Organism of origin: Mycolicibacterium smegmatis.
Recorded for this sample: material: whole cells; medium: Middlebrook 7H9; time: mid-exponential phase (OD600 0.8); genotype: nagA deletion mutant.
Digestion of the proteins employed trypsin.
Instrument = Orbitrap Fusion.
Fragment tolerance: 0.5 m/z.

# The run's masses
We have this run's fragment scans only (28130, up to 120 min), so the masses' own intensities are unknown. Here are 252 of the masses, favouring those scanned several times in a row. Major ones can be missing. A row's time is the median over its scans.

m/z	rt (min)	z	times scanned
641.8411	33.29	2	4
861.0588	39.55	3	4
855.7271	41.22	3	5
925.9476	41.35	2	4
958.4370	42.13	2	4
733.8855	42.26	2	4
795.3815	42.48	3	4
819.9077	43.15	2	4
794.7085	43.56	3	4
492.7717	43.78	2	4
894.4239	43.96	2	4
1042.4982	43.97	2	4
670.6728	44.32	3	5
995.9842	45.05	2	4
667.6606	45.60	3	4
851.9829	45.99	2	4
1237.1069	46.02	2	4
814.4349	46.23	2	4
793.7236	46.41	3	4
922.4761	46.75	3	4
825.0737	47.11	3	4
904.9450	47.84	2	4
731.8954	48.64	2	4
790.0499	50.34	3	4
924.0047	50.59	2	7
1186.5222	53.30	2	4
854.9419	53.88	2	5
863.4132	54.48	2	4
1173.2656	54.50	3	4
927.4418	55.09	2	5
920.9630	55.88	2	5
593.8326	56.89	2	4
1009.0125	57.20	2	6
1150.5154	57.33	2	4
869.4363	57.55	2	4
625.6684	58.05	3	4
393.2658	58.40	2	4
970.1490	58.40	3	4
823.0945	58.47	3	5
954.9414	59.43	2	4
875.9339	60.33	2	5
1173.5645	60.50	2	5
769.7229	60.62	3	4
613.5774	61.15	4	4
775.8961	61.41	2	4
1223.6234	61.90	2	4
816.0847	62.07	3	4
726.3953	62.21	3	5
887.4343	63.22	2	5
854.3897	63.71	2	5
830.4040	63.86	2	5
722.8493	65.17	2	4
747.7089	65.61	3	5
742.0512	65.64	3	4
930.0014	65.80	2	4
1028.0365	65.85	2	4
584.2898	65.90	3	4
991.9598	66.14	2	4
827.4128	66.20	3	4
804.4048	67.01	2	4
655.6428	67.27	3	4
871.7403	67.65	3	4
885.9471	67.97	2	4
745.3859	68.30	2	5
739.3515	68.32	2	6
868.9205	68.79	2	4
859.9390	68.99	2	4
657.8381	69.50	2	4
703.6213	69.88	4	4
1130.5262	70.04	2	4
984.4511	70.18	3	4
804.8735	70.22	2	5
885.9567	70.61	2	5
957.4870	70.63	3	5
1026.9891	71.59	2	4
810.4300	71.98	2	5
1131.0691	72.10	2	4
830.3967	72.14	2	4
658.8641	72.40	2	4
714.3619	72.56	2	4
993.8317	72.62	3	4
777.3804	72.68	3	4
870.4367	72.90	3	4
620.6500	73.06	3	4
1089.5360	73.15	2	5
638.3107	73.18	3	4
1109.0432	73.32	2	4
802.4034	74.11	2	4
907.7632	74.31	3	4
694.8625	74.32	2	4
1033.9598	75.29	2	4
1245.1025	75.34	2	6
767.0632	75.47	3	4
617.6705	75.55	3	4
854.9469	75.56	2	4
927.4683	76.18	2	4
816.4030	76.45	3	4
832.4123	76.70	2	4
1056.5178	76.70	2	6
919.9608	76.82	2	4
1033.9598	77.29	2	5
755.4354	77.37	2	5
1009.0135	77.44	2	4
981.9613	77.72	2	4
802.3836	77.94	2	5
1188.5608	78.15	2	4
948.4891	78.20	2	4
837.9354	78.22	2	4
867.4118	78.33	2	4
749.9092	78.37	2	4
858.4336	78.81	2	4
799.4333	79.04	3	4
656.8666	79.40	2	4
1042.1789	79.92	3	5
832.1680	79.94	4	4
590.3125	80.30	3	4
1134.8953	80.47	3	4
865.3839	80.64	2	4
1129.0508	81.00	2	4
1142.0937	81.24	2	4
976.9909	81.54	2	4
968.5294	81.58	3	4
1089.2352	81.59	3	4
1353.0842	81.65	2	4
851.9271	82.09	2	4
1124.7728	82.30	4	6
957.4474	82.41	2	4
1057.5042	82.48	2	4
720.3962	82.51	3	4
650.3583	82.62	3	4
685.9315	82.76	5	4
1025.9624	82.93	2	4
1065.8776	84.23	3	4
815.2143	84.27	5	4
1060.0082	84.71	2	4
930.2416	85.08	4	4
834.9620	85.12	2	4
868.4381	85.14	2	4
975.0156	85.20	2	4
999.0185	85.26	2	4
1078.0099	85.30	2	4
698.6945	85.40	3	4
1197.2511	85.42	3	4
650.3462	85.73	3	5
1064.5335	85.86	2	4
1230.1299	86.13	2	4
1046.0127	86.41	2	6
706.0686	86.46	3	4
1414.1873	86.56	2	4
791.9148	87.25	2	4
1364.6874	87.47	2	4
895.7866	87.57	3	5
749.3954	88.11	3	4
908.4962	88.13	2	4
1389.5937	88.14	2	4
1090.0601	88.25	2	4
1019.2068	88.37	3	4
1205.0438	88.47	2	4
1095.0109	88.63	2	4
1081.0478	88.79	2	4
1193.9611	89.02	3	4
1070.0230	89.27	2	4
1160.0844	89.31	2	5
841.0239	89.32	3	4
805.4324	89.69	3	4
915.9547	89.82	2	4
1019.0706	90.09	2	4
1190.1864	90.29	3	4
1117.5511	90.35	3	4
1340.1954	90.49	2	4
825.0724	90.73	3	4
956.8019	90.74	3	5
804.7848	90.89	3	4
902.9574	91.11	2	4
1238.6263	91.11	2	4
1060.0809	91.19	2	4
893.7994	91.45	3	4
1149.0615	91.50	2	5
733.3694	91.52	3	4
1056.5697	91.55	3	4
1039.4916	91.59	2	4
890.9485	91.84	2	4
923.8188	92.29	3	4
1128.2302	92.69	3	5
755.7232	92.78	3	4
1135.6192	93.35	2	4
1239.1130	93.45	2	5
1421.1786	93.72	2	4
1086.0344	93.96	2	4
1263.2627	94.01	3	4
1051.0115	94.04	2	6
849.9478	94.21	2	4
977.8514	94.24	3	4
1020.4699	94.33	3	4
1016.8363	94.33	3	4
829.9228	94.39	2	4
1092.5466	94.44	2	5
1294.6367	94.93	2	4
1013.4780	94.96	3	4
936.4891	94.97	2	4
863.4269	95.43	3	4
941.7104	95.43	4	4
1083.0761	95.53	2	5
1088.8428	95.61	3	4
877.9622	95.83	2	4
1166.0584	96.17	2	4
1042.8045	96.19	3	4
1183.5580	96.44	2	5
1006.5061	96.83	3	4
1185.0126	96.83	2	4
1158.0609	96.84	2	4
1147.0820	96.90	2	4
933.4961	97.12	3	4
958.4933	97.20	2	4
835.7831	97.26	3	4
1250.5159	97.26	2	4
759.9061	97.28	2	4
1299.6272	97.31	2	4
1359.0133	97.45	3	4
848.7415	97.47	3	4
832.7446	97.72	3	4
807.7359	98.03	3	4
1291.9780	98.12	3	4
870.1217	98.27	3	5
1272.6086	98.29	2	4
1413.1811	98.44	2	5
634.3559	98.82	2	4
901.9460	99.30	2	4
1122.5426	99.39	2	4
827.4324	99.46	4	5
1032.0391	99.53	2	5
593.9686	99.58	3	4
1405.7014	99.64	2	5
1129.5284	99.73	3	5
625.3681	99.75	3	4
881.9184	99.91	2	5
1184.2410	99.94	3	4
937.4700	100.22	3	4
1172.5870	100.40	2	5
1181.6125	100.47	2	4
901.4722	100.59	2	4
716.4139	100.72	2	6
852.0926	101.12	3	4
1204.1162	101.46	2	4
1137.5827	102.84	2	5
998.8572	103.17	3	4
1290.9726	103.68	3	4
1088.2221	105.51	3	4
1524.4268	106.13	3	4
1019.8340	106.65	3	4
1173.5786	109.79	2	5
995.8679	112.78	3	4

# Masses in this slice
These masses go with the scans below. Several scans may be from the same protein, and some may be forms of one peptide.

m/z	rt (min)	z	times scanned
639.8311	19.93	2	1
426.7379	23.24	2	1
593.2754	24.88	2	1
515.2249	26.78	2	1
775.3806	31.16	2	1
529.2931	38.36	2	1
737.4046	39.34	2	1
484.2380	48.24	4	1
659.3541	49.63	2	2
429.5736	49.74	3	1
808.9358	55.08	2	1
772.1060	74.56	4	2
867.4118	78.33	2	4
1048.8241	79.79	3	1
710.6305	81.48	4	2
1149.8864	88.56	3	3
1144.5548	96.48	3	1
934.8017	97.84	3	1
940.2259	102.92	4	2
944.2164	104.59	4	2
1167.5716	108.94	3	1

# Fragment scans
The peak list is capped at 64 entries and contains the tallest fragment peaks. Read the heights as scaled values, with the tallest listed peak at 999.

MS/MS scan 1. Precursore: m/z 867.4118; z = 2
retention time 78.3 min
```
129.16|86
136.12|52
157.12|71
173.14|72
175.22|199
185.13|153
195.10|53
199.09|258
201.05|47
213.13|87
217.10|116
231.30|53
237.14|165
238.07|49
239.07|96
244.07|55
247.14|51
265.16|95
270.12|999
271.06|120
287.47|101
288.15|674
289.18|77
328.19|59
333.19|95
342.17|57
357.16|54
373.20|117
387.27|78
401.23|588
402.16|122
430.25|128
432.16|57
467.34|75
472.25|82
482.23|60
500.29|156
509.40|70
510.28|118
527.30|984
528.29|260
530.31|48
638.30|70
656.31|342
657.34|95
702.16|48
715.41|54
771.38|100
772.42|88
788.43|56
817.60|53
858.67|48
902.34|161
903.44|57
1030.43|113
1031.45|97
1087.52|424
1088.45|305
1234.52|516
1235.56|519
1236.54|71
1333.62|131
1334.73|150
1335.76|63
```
Top candidate: DTALVFGQMDEPPGTR 0.99
From: ATP synthase subunit beta (atpD, A0R200)
Peak labels: y1-H2O (157.12); y1 (175.22); b2-H2O (199.09); b2 (217.10); b3-H2O (270.12); b3 (288.15); y3 (333.19); a4 (373.20); b4 (401.23); b4 iso1 (402.16); y4 (430.25); a5 (472.25); b5-H2O (482.23); b5 (500.29); y5-H2O (509.40); y5-NH3 (510.28); y5 (527.30); y5 iso1 (528.29); y6-H2O (638.30); y6 (656.31); y6 iso1 (657.34); y7 (771.38); y8 (902.34); y8 iso1 (903.44); y9 (1030.43); y10 (1087.52); y10 iso1 (1088.45); y11 (1234.52); y12 (1333.62)

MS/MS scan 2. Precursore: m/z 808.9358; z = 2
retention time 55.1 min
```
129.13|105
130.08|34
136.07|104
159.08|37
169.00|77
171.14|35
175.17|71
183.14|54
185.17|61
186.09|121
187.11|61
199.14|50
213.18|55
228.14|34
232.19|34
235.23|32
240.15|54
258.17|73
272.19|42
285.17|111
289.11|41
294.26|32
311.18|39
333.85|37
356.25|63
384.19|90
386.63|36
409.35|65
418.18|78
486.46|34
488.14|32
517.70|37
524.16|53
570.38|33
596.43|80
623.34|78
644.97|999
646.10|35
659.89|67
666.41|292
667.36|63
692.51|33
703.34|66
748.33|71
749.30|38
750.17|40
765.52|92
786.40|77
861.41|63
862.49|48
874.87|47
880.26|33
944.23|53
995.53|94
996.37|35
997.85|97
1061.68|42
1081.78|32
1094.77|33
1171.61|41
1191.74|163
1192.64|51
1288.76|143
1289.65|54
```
Top candidate: IGSAPPVDDVPPVTPR 0.99
From: Uncharacterized protein (MSMEI_3860, I7FNN4)
Peak labels: b2 (171.14); y1 (175.17); b3-H2O (240.15); b3 (258.17); y2 (272.19); b4-H2O (311.18); y3-NH3 (356.25); y11++ (596.43); y12++ (644.97); y6 (666.41); y6 iso1 (667.36); y7 (765.52); y9 (995.53); y9 iso1 (996.37); y10 (1094.77); y11 (1191.74); y11 iso1 (1192.64); y12 (1288.76); y12 iso1 (1289.65)

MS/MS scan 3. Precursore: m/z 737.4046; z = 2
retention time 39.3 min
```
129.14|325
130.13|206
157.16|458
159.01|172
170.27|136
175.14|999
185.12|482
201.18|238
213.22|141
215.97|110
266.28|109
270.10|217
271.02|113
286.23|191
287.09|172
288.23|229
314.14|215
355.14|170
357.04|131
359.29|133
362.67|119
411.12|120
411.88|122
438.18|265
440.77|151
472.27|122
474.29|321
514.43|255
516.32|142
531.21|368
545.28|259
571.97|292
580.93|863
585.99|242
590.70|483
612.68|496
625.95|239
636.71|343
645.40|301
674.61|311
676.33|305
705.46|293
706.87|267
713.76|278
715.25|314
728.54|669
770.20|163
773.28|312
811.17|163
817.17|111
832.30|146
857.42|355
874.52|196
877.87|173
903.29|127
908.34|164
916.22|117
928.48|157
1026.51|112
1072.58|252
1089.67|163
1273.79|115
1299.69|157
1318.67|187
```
Top candidate: LAEASQLTESLRR 0.98
From: Uncharacterized protein (MSMEI_3860, I7FNN4)
Peak labels: a2 (157.16); y1 (175.14); b2 (185.12); a3 (286.23); b3 (314.14); b5 (472.27); y4 (531.21); y9++ (545.28); y10++ (580.93); y11++ (645.40); prec-H2O++ (728.54); y7 (874.52); y9-NH3 (1072.58); y9 (1089.67); b12 (1299.69)

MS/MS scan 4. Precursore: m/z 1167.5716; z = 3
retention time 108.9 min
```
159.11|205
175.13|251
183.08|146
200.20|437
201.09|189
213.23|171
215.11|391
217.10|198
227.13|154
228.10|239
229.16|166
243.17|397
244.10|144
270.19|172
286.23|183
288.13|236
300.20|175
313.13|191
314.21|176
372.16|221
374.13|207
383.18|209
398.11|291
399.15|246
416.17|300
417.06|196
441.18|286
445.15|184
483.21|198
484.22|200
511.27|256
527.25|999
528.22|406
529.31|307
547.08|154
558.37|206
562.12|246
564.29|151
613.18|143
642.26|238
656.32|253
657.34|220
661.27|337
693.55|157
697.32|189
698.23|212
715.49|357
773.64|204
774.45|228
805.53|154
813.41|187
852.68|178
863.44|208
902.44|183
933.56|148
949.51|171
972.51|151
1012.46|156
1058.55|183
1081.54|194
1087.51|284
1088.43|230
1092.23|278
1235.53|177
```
Relative to scan 1, the neutral mass is about 1766.88 Da heavier. The peaks in common include that scan's y1, y5, y6, y8 and y10.
Top candidate: EGNDLWVELADANVLKDTALVFGQMDEPPGTR 0.90
From: ATP synthase subunit beta (atpD, A0R200)
Peak labels: imm W (159.11); y1 (175.13); b4-H2O (398.11); b4 (416.17); b5-H2O (511.27); y5 (527.25); y5 iso1 (528.22); y6 (656.32); b6-H2O (697.32); b6 (715.49); y8 (902.44); y9-H2O (1012.46); y10 (1087.51); y10 iso1 (1088.43)

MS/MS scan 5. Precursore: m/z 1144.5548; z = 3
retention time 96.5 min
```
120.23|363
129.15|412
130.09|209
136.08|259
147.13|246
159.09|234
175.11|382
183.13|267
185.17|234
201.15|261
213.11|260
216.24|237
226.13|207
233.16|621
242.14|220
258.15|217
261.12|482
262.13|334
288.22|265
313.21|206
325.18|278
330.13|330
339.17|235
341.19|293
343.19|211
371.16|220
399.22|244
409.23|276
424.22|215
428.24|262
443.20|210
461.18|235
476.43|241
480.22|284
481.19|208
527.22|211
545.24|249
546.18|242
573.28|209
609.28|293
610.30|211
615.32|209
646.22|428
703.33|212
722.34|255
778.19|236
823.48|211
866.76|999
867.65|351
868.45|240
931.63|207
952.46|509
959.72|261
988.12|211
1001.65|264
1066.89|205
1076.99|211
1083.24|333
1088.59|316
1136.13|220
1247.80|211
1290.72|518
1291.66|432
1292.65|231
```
Top candidate: FLSQNMM(ox)AAEQFTGQPGSTVPLKETIEAFDK 0.75; or FLSQNM(ox)MAAEQFTGQPGSTVPLKETIEAFDK 0.15
These differ only in where the modification sits.
From: ATP synthase subunit beta (atpD, A0R200)
Peak labels (first sequence): imm F (120.23); y1-H2O (129.15); y1 (147.13); a2 (233.16); b2 (261.12); y2 (262.13); b3-H2O (330.13); y3 (409.23); y4 (480.22); b5-NH3 (573.28); y5 (609.28); b6-H2O (703.33); y6 (722.34); y7 (823.48); y16++ (866.76); y8 (952.46); y20++ (1083.24); y11 (1290.72); y11 iso1 (1291.66)

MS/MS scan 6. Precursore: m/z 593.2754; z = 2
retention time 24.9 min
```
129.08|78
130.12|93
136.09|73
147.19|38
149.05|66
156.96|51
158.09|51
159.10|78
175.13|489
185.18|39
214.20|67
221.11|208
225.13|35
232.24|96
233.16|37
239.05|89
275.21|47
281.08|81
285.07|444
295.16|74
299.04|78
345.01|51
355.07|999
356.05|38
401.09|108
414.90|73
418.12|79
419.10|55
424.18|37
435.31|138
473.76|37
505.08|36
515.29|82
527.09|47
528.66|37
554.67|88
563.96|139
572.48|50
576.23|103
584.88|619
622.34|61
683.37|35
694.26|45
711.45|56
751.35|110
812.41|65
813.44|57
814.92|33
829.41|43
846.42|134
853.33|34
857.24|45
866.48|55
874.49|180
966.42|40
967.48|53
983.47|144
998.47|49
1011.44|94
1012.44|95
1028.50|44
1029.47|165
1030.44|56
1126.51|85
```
Top candidate: RYDEFYHR 0.99
From: Uncharacterized protein (MSMEI_3860, I7FNN4)
Peak labels: a1 (129.08); imm Y (136.09); y1-NH3 (158.09); y1 (175.13); y2-NH3 (295.16); b3-NH3 (418.12); b3 (435.31); y7++ (515.29); y4 (622.34); a5 (683.37); b5-NH3 (694.26); b5 (711.45); y5 (751.35); a6 (846.42); y6 (866.48); b6 (874.49); a7 (983.47); b7 (1011.44); y7-NH3 (1012.44); y7 (1029.47); y7 iso1 (1030.44)

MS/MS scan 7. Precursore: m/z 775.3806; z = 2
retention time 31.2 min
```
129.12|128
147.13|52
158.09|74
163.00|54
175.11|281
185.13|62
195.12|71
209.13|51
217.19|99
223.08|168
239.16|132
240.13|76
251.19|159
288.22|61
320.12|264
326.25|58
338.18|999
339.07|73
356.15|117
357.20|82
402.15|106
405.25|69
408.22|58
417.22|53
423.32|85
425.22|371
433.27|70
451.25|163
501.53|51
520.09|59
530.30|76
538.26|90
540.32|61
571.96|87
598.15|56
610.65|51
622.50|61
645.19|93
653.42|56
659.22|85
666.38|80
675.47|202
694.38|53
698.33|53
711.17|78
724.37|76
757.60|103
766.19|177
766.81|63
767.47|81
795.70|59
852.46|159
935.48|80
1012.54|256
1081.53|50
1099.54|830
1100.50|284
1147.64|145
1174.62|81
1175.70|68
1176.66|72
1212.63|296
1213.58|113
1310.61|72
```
Top candidate: EAHISC(cam)GAALDHLR 0.99
From: Uncharacterized protein (MSMEI_3860, I7FNN4)
Peak labels: y1-NH3 (158.09); y1 (175.11); y2 (288.22); b3-H2O (320.12); b3 (338.18); y3-NH3 (408.22); a4 (423.32); y3 (425.22); b4-H2O (433.27); b4 (451.25); b5 (538.26); y4 (540.32); y5 (653.42); y12-H2O++ (666.38); y12++ (675.47); b6 (698.33); y6 (724.37); prec-H2O++ (766.19); y8 (852.46); y9 (1012.54); y10-H2O (1081.53); y10 (1099.54); y10 iso1 (1100.50); y11 (1212.63); y11 iso1 (1213.58)

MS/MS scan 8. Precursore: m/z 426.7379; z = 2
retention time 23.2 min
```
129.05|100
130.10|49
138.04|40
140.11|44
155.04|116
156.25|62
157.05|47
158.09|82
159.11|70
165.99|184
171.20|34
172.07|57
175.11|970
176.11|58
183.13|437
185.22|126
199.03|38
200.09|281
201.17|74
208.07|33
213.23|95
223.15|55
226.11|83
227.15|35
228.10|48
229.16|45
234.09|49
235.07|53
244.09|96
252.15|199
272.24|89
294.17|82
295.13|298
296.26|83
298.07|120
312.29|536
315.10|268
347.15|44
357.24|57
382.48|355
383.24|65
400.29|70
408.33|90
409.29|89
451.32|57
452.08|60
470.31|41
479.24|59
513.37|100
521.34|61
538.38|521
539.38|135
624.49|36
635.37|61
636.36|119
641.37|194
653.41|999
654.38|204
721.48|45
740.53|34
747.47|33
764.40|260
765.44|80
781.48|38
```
Top candidate: AQDLLHR 0.99
From: Aminoglycoside phosphotransferase (MSMEG_0270, A0QP47)
Peak labels: y1-NH3 (158.09); a2 (172.07); y1 (175.11); b2-NH3 (183.13); b2 (200.09); y2-H2O (294.17); y2-NH3 (295.13); b3-NH3 (298.07); y2 (312.29); b3 (315.10); y3-NH3 (408.33); y4-NH3 (521.34); y4 (538.38); y4 iso1 (539.38); y5-H2O (635.37); y5-NH3 (636.36); y5 (653.41); y5 iso1 (654.38); y6-NH3 (764.40); y6-NH3 iso1 (765.44); y6 (781.48)

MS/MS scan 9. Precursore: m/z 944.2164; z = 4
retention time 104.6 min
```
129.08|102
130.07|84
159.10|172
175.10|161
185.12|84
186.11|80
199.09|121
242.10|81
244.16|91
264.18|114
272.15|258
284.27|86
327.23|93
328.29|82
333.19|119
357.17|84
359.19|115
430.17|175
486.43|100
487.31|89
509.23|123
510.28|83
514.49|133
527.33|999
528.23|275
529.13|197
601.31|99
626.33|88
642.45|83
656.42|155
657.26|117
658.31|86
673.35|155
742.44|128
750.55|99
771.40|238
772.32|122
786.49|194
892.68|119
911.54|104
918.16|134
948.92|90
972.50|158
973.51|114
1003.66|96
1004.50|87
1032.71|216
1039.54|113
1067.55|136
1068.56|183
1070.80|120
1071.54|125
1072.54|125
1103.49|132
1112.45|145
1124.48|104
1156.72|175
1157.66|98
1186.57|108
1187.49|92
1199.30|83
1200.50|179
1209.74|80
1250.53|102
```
Relative to scan 4, this peptide measures about 273.14 Da heavier. Shared peaks include that scan's y1, y5 and y6.
Top candidate: TREGNDLWVELADANVLKDTALVFGQM(ox)DEPPGTR 0.99
From: ATP synthase subunit beta (atpD, A0R200)
Peak labels: imm W (159.10); y1 (175.10); y5++ (264.18); y3 (333.19); a3 (359.19); y4 (430.17); y5 (527.33); y5 iso1 (528.23); y6 (656.42); b6 (673.35); b13++ (750.55); y7 (771.40); y7 iso1 (772.32); b7 (786.49); b16++ (892.68); b17++ (948.92); b8 (972.50); b8 iso1 (973.51); b19++ (1070.80); b9 (1071.54); y10 (1103.49); b21++ (1156.72); b10 (1200.50); y11 (1250.53)

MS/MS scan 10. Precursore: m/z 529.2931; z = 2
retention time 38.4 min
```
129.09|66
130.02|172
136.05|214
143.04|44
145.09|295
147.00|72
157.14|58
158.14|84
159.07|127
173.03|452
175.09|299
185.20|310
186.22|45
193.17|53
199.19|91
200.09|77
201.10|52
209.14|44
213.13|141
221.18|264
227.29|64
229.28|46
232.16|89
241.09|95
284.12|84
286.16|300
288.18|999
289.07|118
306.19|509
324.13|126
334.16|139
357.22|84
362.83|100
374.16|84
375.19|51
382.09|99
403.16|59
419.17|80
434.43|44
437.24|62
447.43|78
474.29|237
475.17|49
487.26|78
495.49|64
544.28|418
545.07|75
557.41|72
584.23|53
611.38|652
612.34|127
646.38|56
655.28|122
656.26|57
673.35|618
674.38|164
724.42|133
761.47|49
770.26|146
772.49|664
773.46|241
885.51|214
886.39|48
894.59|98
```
Top candidate: YGLIHADLR 0.99
From: Aminoglycoside phosphotransferase (MSMEG_0270, A0QP47)
Peak labels: y1-H2O (157.14); y1-NH3 (158.14); y1 (175.09); a2 (193.17); b2 (221.18); y2 (288.18); a3 (306.19); b3 (334.16); y6++ (362.83); y3 (403.16); y7++ or a4 (419.17); y4 (474.29); y4 iso1 (475.17); b5 (584.23); y5 (611.38); y5 iso1 (612.34); b6 (655.28); b6 iso1 (656.26); y6 (724.42); b7 (770.26); y8 (894.59)

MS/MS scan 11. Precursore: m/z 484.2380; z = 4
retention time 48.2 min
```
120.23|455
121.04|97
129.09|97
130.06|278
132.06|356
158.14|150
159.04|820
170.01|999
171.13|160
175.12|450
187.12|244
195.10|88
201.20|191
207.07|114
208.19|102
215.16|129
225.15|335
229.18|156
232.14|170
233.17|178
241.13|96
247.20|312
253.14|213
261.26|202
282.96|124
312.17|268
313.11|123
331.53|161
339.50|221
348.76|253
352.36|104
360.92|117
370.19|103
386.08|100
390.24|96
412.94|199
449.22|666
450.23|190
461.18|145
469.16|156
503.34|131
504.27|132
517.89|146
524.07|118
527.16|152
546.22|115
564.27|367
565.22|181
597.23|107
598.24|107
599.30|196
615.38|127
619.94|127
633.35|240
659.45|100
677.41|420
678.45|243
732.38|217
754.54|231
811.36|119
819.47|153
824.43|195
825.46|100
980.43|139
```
Top candidate: WVDHGTSVDLFLDHHR 0.99
From: Uncharacterized protein (MSMEI_3860, I7FNN4)
Peak labels: imm F (120.23); imm W (159.04); y1 (175.12); y3++ (225.15); y2 (312.17); b6++ (348.76); y3 (449.22); y3 iso1 (450.23); y4-H2O (546.22); y4 (564.27); y4 iso1 (565.22); y10++ (619.94); y5 (677.41); y5 iso1 (678.45); y6 (824.43); y6 iso1 (825.46)

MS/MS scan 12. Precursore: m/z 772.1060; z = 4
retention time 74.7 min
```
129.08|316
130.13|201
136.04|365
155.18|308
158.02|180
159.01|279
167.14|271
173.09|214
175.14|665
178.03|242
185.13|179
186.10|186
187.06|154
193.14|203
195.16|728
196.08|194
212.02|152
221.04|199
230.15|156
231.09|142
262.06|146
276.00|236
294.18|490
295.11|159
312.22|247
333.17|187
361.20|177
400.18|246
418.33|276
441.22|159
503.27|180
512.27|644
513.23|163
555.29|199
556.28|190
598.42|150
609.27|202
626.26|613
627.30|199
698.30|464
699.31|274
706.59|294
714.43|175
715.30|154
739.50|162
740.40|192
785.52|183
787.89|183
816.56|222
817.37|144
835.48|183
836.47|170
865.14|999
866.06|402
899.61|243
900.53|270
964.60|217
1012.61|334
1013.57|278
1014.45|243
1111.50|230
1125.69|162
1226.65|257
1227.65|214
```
Top candidate: GHVFNALGDCLDDPGYGKDFEHWSIHR 0.99
From: ATP synthase subunit beta (atpD, A0R200)
Peak labels: imm Y (136.04); imm W (159.01); a2 (167.14); y1 (175.14); b2 (195.16); b4++ (221.04); b3 (294.18); y2 (312.22); y6++ (418.33); b4 (441.22); y4 (512.27); y4 iso1 (513.23); b5 (555.29); b6-NH3 (609.27); b6 (626.26); b6 iso1 (627.30); y5 (698.30); y5 iso1 (699.31); y11++ (706.59); b7 (739.50); y12++ (787.89); y13++ (816.56); y6 (835.48); y14++ (865.14); y7 or y25+++ (964.60); y8 (1111.50); y9 (1226.65); y9 iso1 (1227.65)

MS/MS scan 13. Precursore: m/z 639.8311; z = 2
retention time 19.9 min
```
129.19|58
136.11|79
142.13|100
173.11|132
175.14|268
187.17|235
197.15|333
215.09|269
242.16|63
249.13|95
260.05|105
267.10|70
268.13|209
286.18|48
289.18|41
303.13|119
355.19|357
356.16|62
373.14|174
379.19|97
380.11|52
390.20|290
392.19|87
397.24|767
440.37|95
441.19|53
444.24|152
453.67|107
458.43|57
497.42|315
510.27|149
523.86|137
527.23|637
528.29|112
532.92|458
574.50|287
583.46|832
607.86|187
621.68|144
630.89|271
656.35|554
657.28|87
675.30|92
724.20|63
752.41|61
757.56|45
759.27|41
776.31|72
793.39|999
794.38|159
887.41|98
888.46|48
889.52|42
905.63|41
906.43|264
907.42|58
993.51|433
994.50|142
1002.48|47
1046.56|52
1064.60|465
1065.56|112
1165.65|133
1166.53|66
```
Top candidate: ITASLHEHSQR 0.99
From: Aminoglycoside phosphotransferase (MSMEG_0270, A0QP47)
Peak labels: y1 (175.14); a2 (187.17); b2-H2O (197.15); b2 (215.09); b3-H2O (268.13); y2 (303.13); b4-H2O (355.19); b4 or y3-NH3 (373.14); y3 (390.20); y6++ (397.24); y7++ (453.67); y8++ (497.42); y4-NH3 (510.27); y9-H2O++ (523.86); y4 (527.23); y4 iso1 (528.29); y9++ (532.92); y10-H2O++ (574.50); y10++ (583.46); prec-H2O++ (630.89); y5 (656.35); y5 iso1 (657.28); b7 (752.41); y6-NH3 (776.31); y6 (793.39); y6 iso1 (794.38); y7 (906.43); y7 iso1 (907.42); y8 (993.51); y8 iso1 (994.50); y9-H2O (1046.56); y9 (1064.60); y9 iso1 (1065.56); y10 (1165.65); y10 iso1 (1166.53)

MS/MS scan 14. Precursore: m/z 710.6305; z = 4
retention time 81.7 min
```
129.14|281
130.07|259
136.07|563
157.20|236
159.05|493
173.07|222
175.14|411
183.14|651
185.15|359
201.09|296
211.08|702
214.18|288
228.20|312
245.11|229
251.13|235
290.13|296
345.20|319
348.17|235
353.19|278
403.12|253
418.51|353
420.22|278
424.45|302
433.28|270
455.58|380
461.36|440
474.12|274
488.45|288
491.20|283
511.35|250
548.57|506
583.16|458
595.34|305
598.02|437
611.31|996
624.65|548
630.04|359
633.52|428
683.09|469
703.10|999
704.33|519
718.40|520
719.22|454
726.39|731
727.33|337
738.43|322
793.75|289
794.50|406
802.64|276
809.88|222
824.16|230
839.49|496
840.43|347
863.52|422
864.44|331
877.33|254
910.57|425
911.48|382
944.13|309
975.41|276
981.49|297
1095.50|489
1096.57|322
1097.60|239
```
Top candidate: LPLHPPAHWDTVAPLVNAAIDHEAVR 0.99
From: Uncharacterized protein (MSMEI_3860, I7FNN4)
Peak labels: y1-H2O (157.20); imm W (159.05); y3++ (173.07); y1 (175.14); a2 (183.14); b2 (211.08); y3 (345.20); y7++ (420.22); a4 (433.28); b4 (461.36); y9++ (491.20); y17+++ or y11++ (598.02); y5 (611.31); b11++ (633.52); b12++ (683.09); y13++ (703.10); b13++ (718.40); y6 (726.39); y6 iso1 (727.33); y14++ (738.43); y22+++ (793.75); y7 (839.49); y7 iso1 (840.43); b8 (863.52); y24+++ (877.33); y8 (910.57); y9 (981.49); y10 (1095.50); y10 iso1 (1096.57)

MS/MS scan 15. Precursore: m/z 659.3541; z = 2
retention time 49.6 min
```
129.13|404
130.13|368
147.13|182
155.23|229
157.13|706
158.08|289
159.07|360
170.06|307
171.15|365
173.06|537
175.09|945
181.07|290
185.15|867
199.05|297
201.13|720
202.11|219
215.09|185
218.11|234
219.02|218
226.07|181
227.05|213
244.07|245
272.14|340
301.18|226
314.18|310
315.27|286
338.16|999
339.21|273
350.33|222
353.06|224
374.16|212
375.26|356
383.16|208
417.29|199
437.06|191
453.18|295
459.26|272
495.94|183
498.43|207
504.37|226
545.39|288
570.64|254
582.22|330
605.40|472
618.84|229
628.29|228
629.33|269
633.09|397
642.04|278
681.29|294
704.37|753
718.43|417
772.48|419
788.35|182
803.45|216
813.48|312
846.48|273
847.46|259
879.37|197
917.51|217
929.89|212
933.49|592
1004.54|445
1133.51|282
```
Compared with scan 3, the neutral mass is about 156.10 Da lighter. Shared peaks include that scan's b2, b3 and y1. Moved by the same mass: that scan's y4 to 375.26 (y3 here), y7 to 718.43 (y6 here), y9 to 933.49 (y8 here).
Top candidate: LAEASQLTESLR 0.99
From: Uncharacterized protein (MSMEI_3860, I7FNN4)
Peak labels: a2 or y1-H2O (157.13); y1 (175.09); b2 (185.15); b3 (314.18); y3 (375.26); y4 (504.37); y5 (605.40); y6 (718.43); y7 (846.48); y8 (933.49); y9 (1004.54); y10 (1133.51)

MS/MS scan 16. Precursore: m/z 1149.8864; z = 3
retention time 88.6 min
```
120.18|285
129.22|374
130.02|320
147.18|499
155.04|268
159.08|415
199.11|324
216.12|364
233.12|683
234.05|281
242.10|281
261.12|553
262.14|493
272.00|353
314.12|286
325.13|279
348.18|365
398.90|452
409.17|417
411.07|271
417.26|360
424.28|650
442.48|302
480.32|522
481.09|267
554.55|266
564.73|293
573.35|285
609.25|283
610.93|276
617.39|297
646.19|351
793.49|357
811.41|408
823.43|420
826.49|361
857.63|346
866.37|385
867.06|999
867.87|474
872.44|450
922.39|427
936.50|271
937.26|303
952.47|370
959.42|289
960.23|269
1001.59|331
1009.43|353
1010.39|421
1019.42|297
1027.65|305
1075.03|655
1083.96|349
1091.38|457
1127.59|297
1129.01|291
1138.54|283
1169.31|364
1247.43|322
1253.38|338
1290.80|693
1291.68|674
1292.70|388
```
Top candidate: FLSQNM(ox)M(ox)AAEQFTGQPGSTVPLKETIEAFDK 0.90
From: ATP synthase subunit beta (atpD, A0R200)
Peak labels: imm F (120.18); y1 (147.18); a2 (233.12); b2 (261.12); y2 (262.14); b3 (348.18); y3 (409.17); y4 (480.32); b5-NH3 (573.35); y5 (609.25); y7 (823.43); y16++ or b7-H2O (866.37); y8 (952.47); y18++ (959.42); y19++ or b9-NH3 (1009.43); y23++ (1247.43); y11 (1290.80); y11 iso1 (1291.68)

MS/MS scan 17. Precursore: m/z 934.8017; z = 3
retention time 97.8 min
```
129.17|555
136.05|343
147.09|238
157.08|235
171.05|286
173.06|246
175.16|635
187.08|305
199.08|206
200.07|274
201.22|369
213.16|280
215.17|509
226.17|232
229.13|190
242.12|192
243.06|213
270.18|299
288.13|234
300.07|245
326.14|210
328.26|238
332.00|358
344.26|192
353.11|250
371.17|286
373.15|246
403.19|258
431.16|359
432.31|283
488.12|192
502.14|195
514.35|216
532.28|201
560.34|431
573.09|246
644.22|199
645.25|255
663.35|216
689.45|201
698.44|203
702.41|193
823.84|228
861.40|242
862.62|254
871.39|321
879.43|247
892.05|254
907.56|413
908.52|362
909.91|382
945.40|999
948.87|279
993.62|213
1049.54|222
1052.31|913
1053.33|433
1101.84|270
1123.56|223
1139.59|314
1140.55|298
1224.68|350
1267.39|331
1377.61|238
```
Top candidate: GVITDDVTIAQQALTHYDVSDNASLR 0.99
From: Aminoglycoside phosphotransferase (MSMEG_0270, A0QP47)
Peak labels: a2 (129.17); imm Y (136.05); b2 (157.08); y1 (175.16); a3 (242.12); b3 (270.18); y2 (288.13); b4 (371.17); y8++ (431.16); y5 (560.34); y12++ (689.45); y8 (861.40); y16++ (909.91); y17++ (945.40); y19++ (1052.31); y20++ (1101.84); y10 (1139.59); b12-NH3 (1224.68); y23++ (1267.39); y12 (1377.61)

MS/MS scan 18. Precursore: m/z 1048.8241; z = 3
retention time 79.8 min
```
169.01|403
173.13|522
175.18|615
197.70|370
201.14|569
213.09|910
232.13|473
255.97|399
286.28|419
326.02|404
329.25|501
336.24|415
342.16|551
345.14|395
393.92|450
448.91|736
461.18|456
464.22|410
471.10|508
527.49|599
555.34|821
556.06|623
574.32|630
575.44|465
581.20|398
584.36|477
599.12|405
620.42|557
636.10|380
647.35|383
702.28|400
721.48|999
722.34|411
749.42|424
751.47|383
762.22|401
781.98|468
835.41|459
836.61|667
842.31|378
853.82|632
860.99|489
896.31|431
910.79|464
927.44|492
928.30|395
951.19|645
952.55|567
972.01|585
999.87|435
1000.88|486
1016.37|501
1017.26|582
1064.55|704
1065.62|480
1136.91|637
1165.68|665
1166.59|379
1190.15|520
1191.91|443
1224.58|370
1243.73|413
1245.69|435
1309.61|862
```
Top candidate: HVVHFEM(ox)VGGAEPDEESLTLDDFQTLGR 0.99
From: Aminoglycoside phosphotransferase (MSMEG_0270, A0QP47)
Peak labels: y1 (175.18); y2 (232.13); b3 (336.24); y3 (345.14); b7++ (448.91); b10++ (555.34); y5 (574.32); b5 (620.42); y6 (721.48); y6 iso1 (722.34); b6 (749.42); y7 (836.61); y9 (1064.55); y9 iso1 (1065.62); y10 (1165.68); y10 iso1 (1166.59); b12 (1309.61)

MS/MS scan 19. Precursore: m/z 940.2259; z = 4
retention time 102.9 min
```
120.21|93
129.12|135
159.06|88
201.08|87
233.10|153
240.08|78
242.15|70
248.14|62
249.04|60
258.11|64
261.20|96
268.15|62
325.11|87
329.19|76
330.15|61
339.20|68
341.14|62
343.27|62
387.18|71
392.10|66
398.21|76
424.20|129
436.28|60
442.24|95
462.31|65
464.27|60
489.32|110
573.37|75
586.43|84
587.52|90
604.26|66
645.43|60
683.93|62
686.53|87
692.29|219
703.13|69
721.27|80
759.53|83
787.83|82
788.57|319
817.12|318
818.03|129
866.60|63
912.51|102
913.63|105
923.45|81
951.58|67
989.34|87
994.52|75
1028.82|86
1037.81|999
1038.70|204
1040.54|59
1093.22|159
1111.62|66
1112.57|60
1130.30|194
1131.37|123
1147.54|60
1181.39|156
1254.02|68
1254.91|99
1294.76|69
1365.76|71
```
Top candidate: FLSQNMMAAEQFTGQPGSTVPLKETIEAFDKLTK 0.90
From: ATP synthase subunit beta (atpD, A0R200)
Peak labels: imm F (120.21); y1-H2O (129.12); a2 (233.10); y2 (248.14); b2 (261.20); y3-H2O (343.27); y4 (489.32); b5-NH3 (573.37); y5-H2O (586.43); y5 (604.26); y19+++ (692.29); b6 (721.27); y22+++ (787.83); y14++ (817.12); y15++ (866.60); b8 (923.45); y18++ (989.34); b9 (994.52); y19-H2O++ (1028.82); y19++ (1037.81); y21++ (1130.30); y10-H2O (1147.54); y11 (1294.76)

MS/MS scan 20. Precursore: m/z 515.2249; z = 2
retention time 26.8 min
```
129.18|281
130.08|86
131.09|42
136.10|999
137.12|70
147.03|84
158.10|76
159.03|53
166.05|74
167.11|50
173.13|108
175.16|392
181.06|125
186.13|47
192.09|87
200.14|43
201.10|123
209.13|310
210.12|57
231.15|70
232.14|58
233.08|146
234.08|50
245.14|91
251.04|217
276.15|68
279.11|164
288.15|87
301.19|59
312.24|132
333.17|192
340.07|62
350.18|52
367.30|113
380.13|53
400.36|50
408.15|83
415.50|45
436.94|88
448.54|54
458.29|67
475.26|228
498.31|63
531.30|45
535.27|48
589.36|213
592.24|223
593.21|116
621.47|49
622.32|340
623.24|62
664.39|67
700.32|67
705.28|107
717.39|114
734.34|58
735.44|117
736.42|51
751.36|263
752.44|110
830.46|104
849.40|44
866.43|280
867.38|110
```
Compared with scan 6, this peptide measures about 156.10 Da lighter. Recurring here: that scan's y1, y4, y5 and y6. Moved by the same mass: scan 6's b3 to 279.11 (b2 here).
Top candidate: YDEFYHR 0.99
From: Uncharacterized protein (MSMEI_3860, I7FNN4)
Peak labels: y1-NH3 (158.10); y1 (175.16); a2 (251.04); b2 (279.11); y2 (312.24); a3 (380.13); b3 (408.15); y3-NH3 (458.29); y3 (475.26); y4 (622.32); y4 iso1 (623.24); b5-H2O (700.32); y5-NH3 (734.34); y5 (751.36); y5 iso1 (752.44); y6-NH3 (849.40); y6 (866.43); y6 iso1 (867.38)

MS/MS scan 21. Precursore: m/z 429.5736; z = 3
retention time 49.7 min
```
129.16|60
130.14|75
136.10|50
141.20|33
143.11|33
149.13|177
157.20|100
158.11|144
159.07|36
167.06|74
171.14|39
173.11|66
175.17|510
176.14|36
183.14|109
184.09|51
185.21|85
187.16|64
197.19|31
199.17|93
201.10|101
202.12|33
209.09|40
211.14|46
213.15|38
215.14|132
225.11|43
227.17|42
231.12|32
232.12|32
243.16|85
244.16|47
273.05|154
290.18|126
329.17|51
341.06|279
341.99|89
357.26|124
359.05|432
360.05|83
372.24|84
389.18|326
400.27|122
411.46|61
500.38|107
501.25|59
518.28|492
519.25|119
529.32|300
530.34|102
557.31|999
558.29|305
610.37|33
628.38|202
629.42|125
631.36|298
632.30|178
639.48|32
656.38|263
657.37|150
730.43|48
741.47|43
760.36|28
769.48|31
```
Top candidate: RSLAEVLEVDR 0.99
From: Uncharacterized protein (MSMEI_3860, I7FNN4)
Peak labels: a1 (129.16); y1-H2O (157.20); y1-NH3 (158.11); y1 (175.17); b2-NH3 (227.17); y2 (290.18); b3 (357.26); y3-NH3 (372.24); y3 (389.18); a4 (400.27); y4 (518.28); y4 iso1 (519.25); b5 (557.31); b5 iso1 (558.29); y5 (631.36); b6 (656.38); y6 (730.43); b7 (769.48)

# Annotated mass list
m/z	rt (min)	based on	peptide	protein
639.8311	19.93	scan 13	ITASLHEHSQR	Aminoglycoside phosphotransferase (A0QP47)
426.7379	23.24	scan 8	AQDLLHR	Aminoglycoside phosphotransferase (A0QP47)
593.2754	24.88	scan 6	RYDEFYHR	Uncharacterized protein (I7FNN4)
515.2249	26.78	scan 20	YDEFYHR	Uncharacterized protein (I7FNN4)
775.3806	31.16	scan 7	EAHISC(cam)GAALDHLR	Uncharacterized protein (I7FNN4)
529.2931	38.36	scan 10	YGLIHADLR	Aminoglycoside phosphotransferase (A0QP47)
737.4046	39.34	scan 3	LAEASQLTESLRR	Uncharacterized protein (I7FNN4)
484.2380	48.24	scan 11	WVDHGTSVDLFLDHHR	Uncharacterized protein (I7FNN4)
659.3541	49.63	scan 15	LAEASQLTESLR	Uncharacterized protein (I7FNN4)
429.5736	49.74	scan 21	RSLAEVLEVDR	Uncharacterized protein (I7FNN4)
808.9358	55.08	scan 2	IGSAPPVDDVPPVTPR	Uncharacterized protein (I7FNN4)
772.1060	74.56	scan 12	GHVFNALGDCLDDPGYGKDFEHWSIHR	atpD
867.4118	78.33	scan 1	DTALVFGQMDEPPGTR	atpD
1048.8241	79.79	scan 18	HVVHFEM(ox)VGGAEPDEESLTLDDFQTLGR	Aminoglycoside phosphotransferase (A0QP47)
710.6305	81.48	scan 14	LPLHPPAHWDTVAPLVNAAIDHEAVR	Uncharacterized protein (I7FNN4)
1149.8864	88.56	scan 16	FLSQNM(ox)M(ox)AAEQFTGQPGSTVPLKETIEAFDK	atpD
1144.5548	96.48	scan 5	FLSQNMM(ox)AAEQFTGQPGSTVPLKETIEAFDK (site uncertain)	atpD
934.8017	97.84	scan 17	GVITDDVTIAQQALTHYDVSDNASLR	Aminoglycoside phosphotransferase (A0QP47)
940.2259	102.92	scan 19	FLSQNMMAAEQFTGQPGSTVPLKETIEAFDKLTK	atpD
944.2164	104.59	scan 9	TREGNDLWVELADANVLKDTALVFGQM(ox)DEPPGTR	atpD
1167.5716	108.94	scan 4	EGNDLWVELADANVLKDTALVFGQMDEPPGTR	atpD

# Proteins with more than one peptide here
- Scans 1, 4, 5, 9, 12, 16 and 19: 6 peptides of ATP synthase subunit beta (atpD, A0R200). These scans cover residues 96-122, 194-227 and 411-444 of its 475 residues.
- Scans 2, 3, 6, 7, 11, 14, 15, 20 and 21: 9 peptides of Uncharacterized protein (MSMEI_3860, I7FNN4). These scans cover residues 32-47, 58-71, 125-150, 162-181 and 301-327 of its 327 residues.
- Scans 8, 10, 13, 17 and 18: 5 peptides of Aminoglycoside phosphotransferase (MSMEG_0270, A0QP47). These scans cover residues 2-27, 105-143, 187-193 and 205-213 of its 334 residues.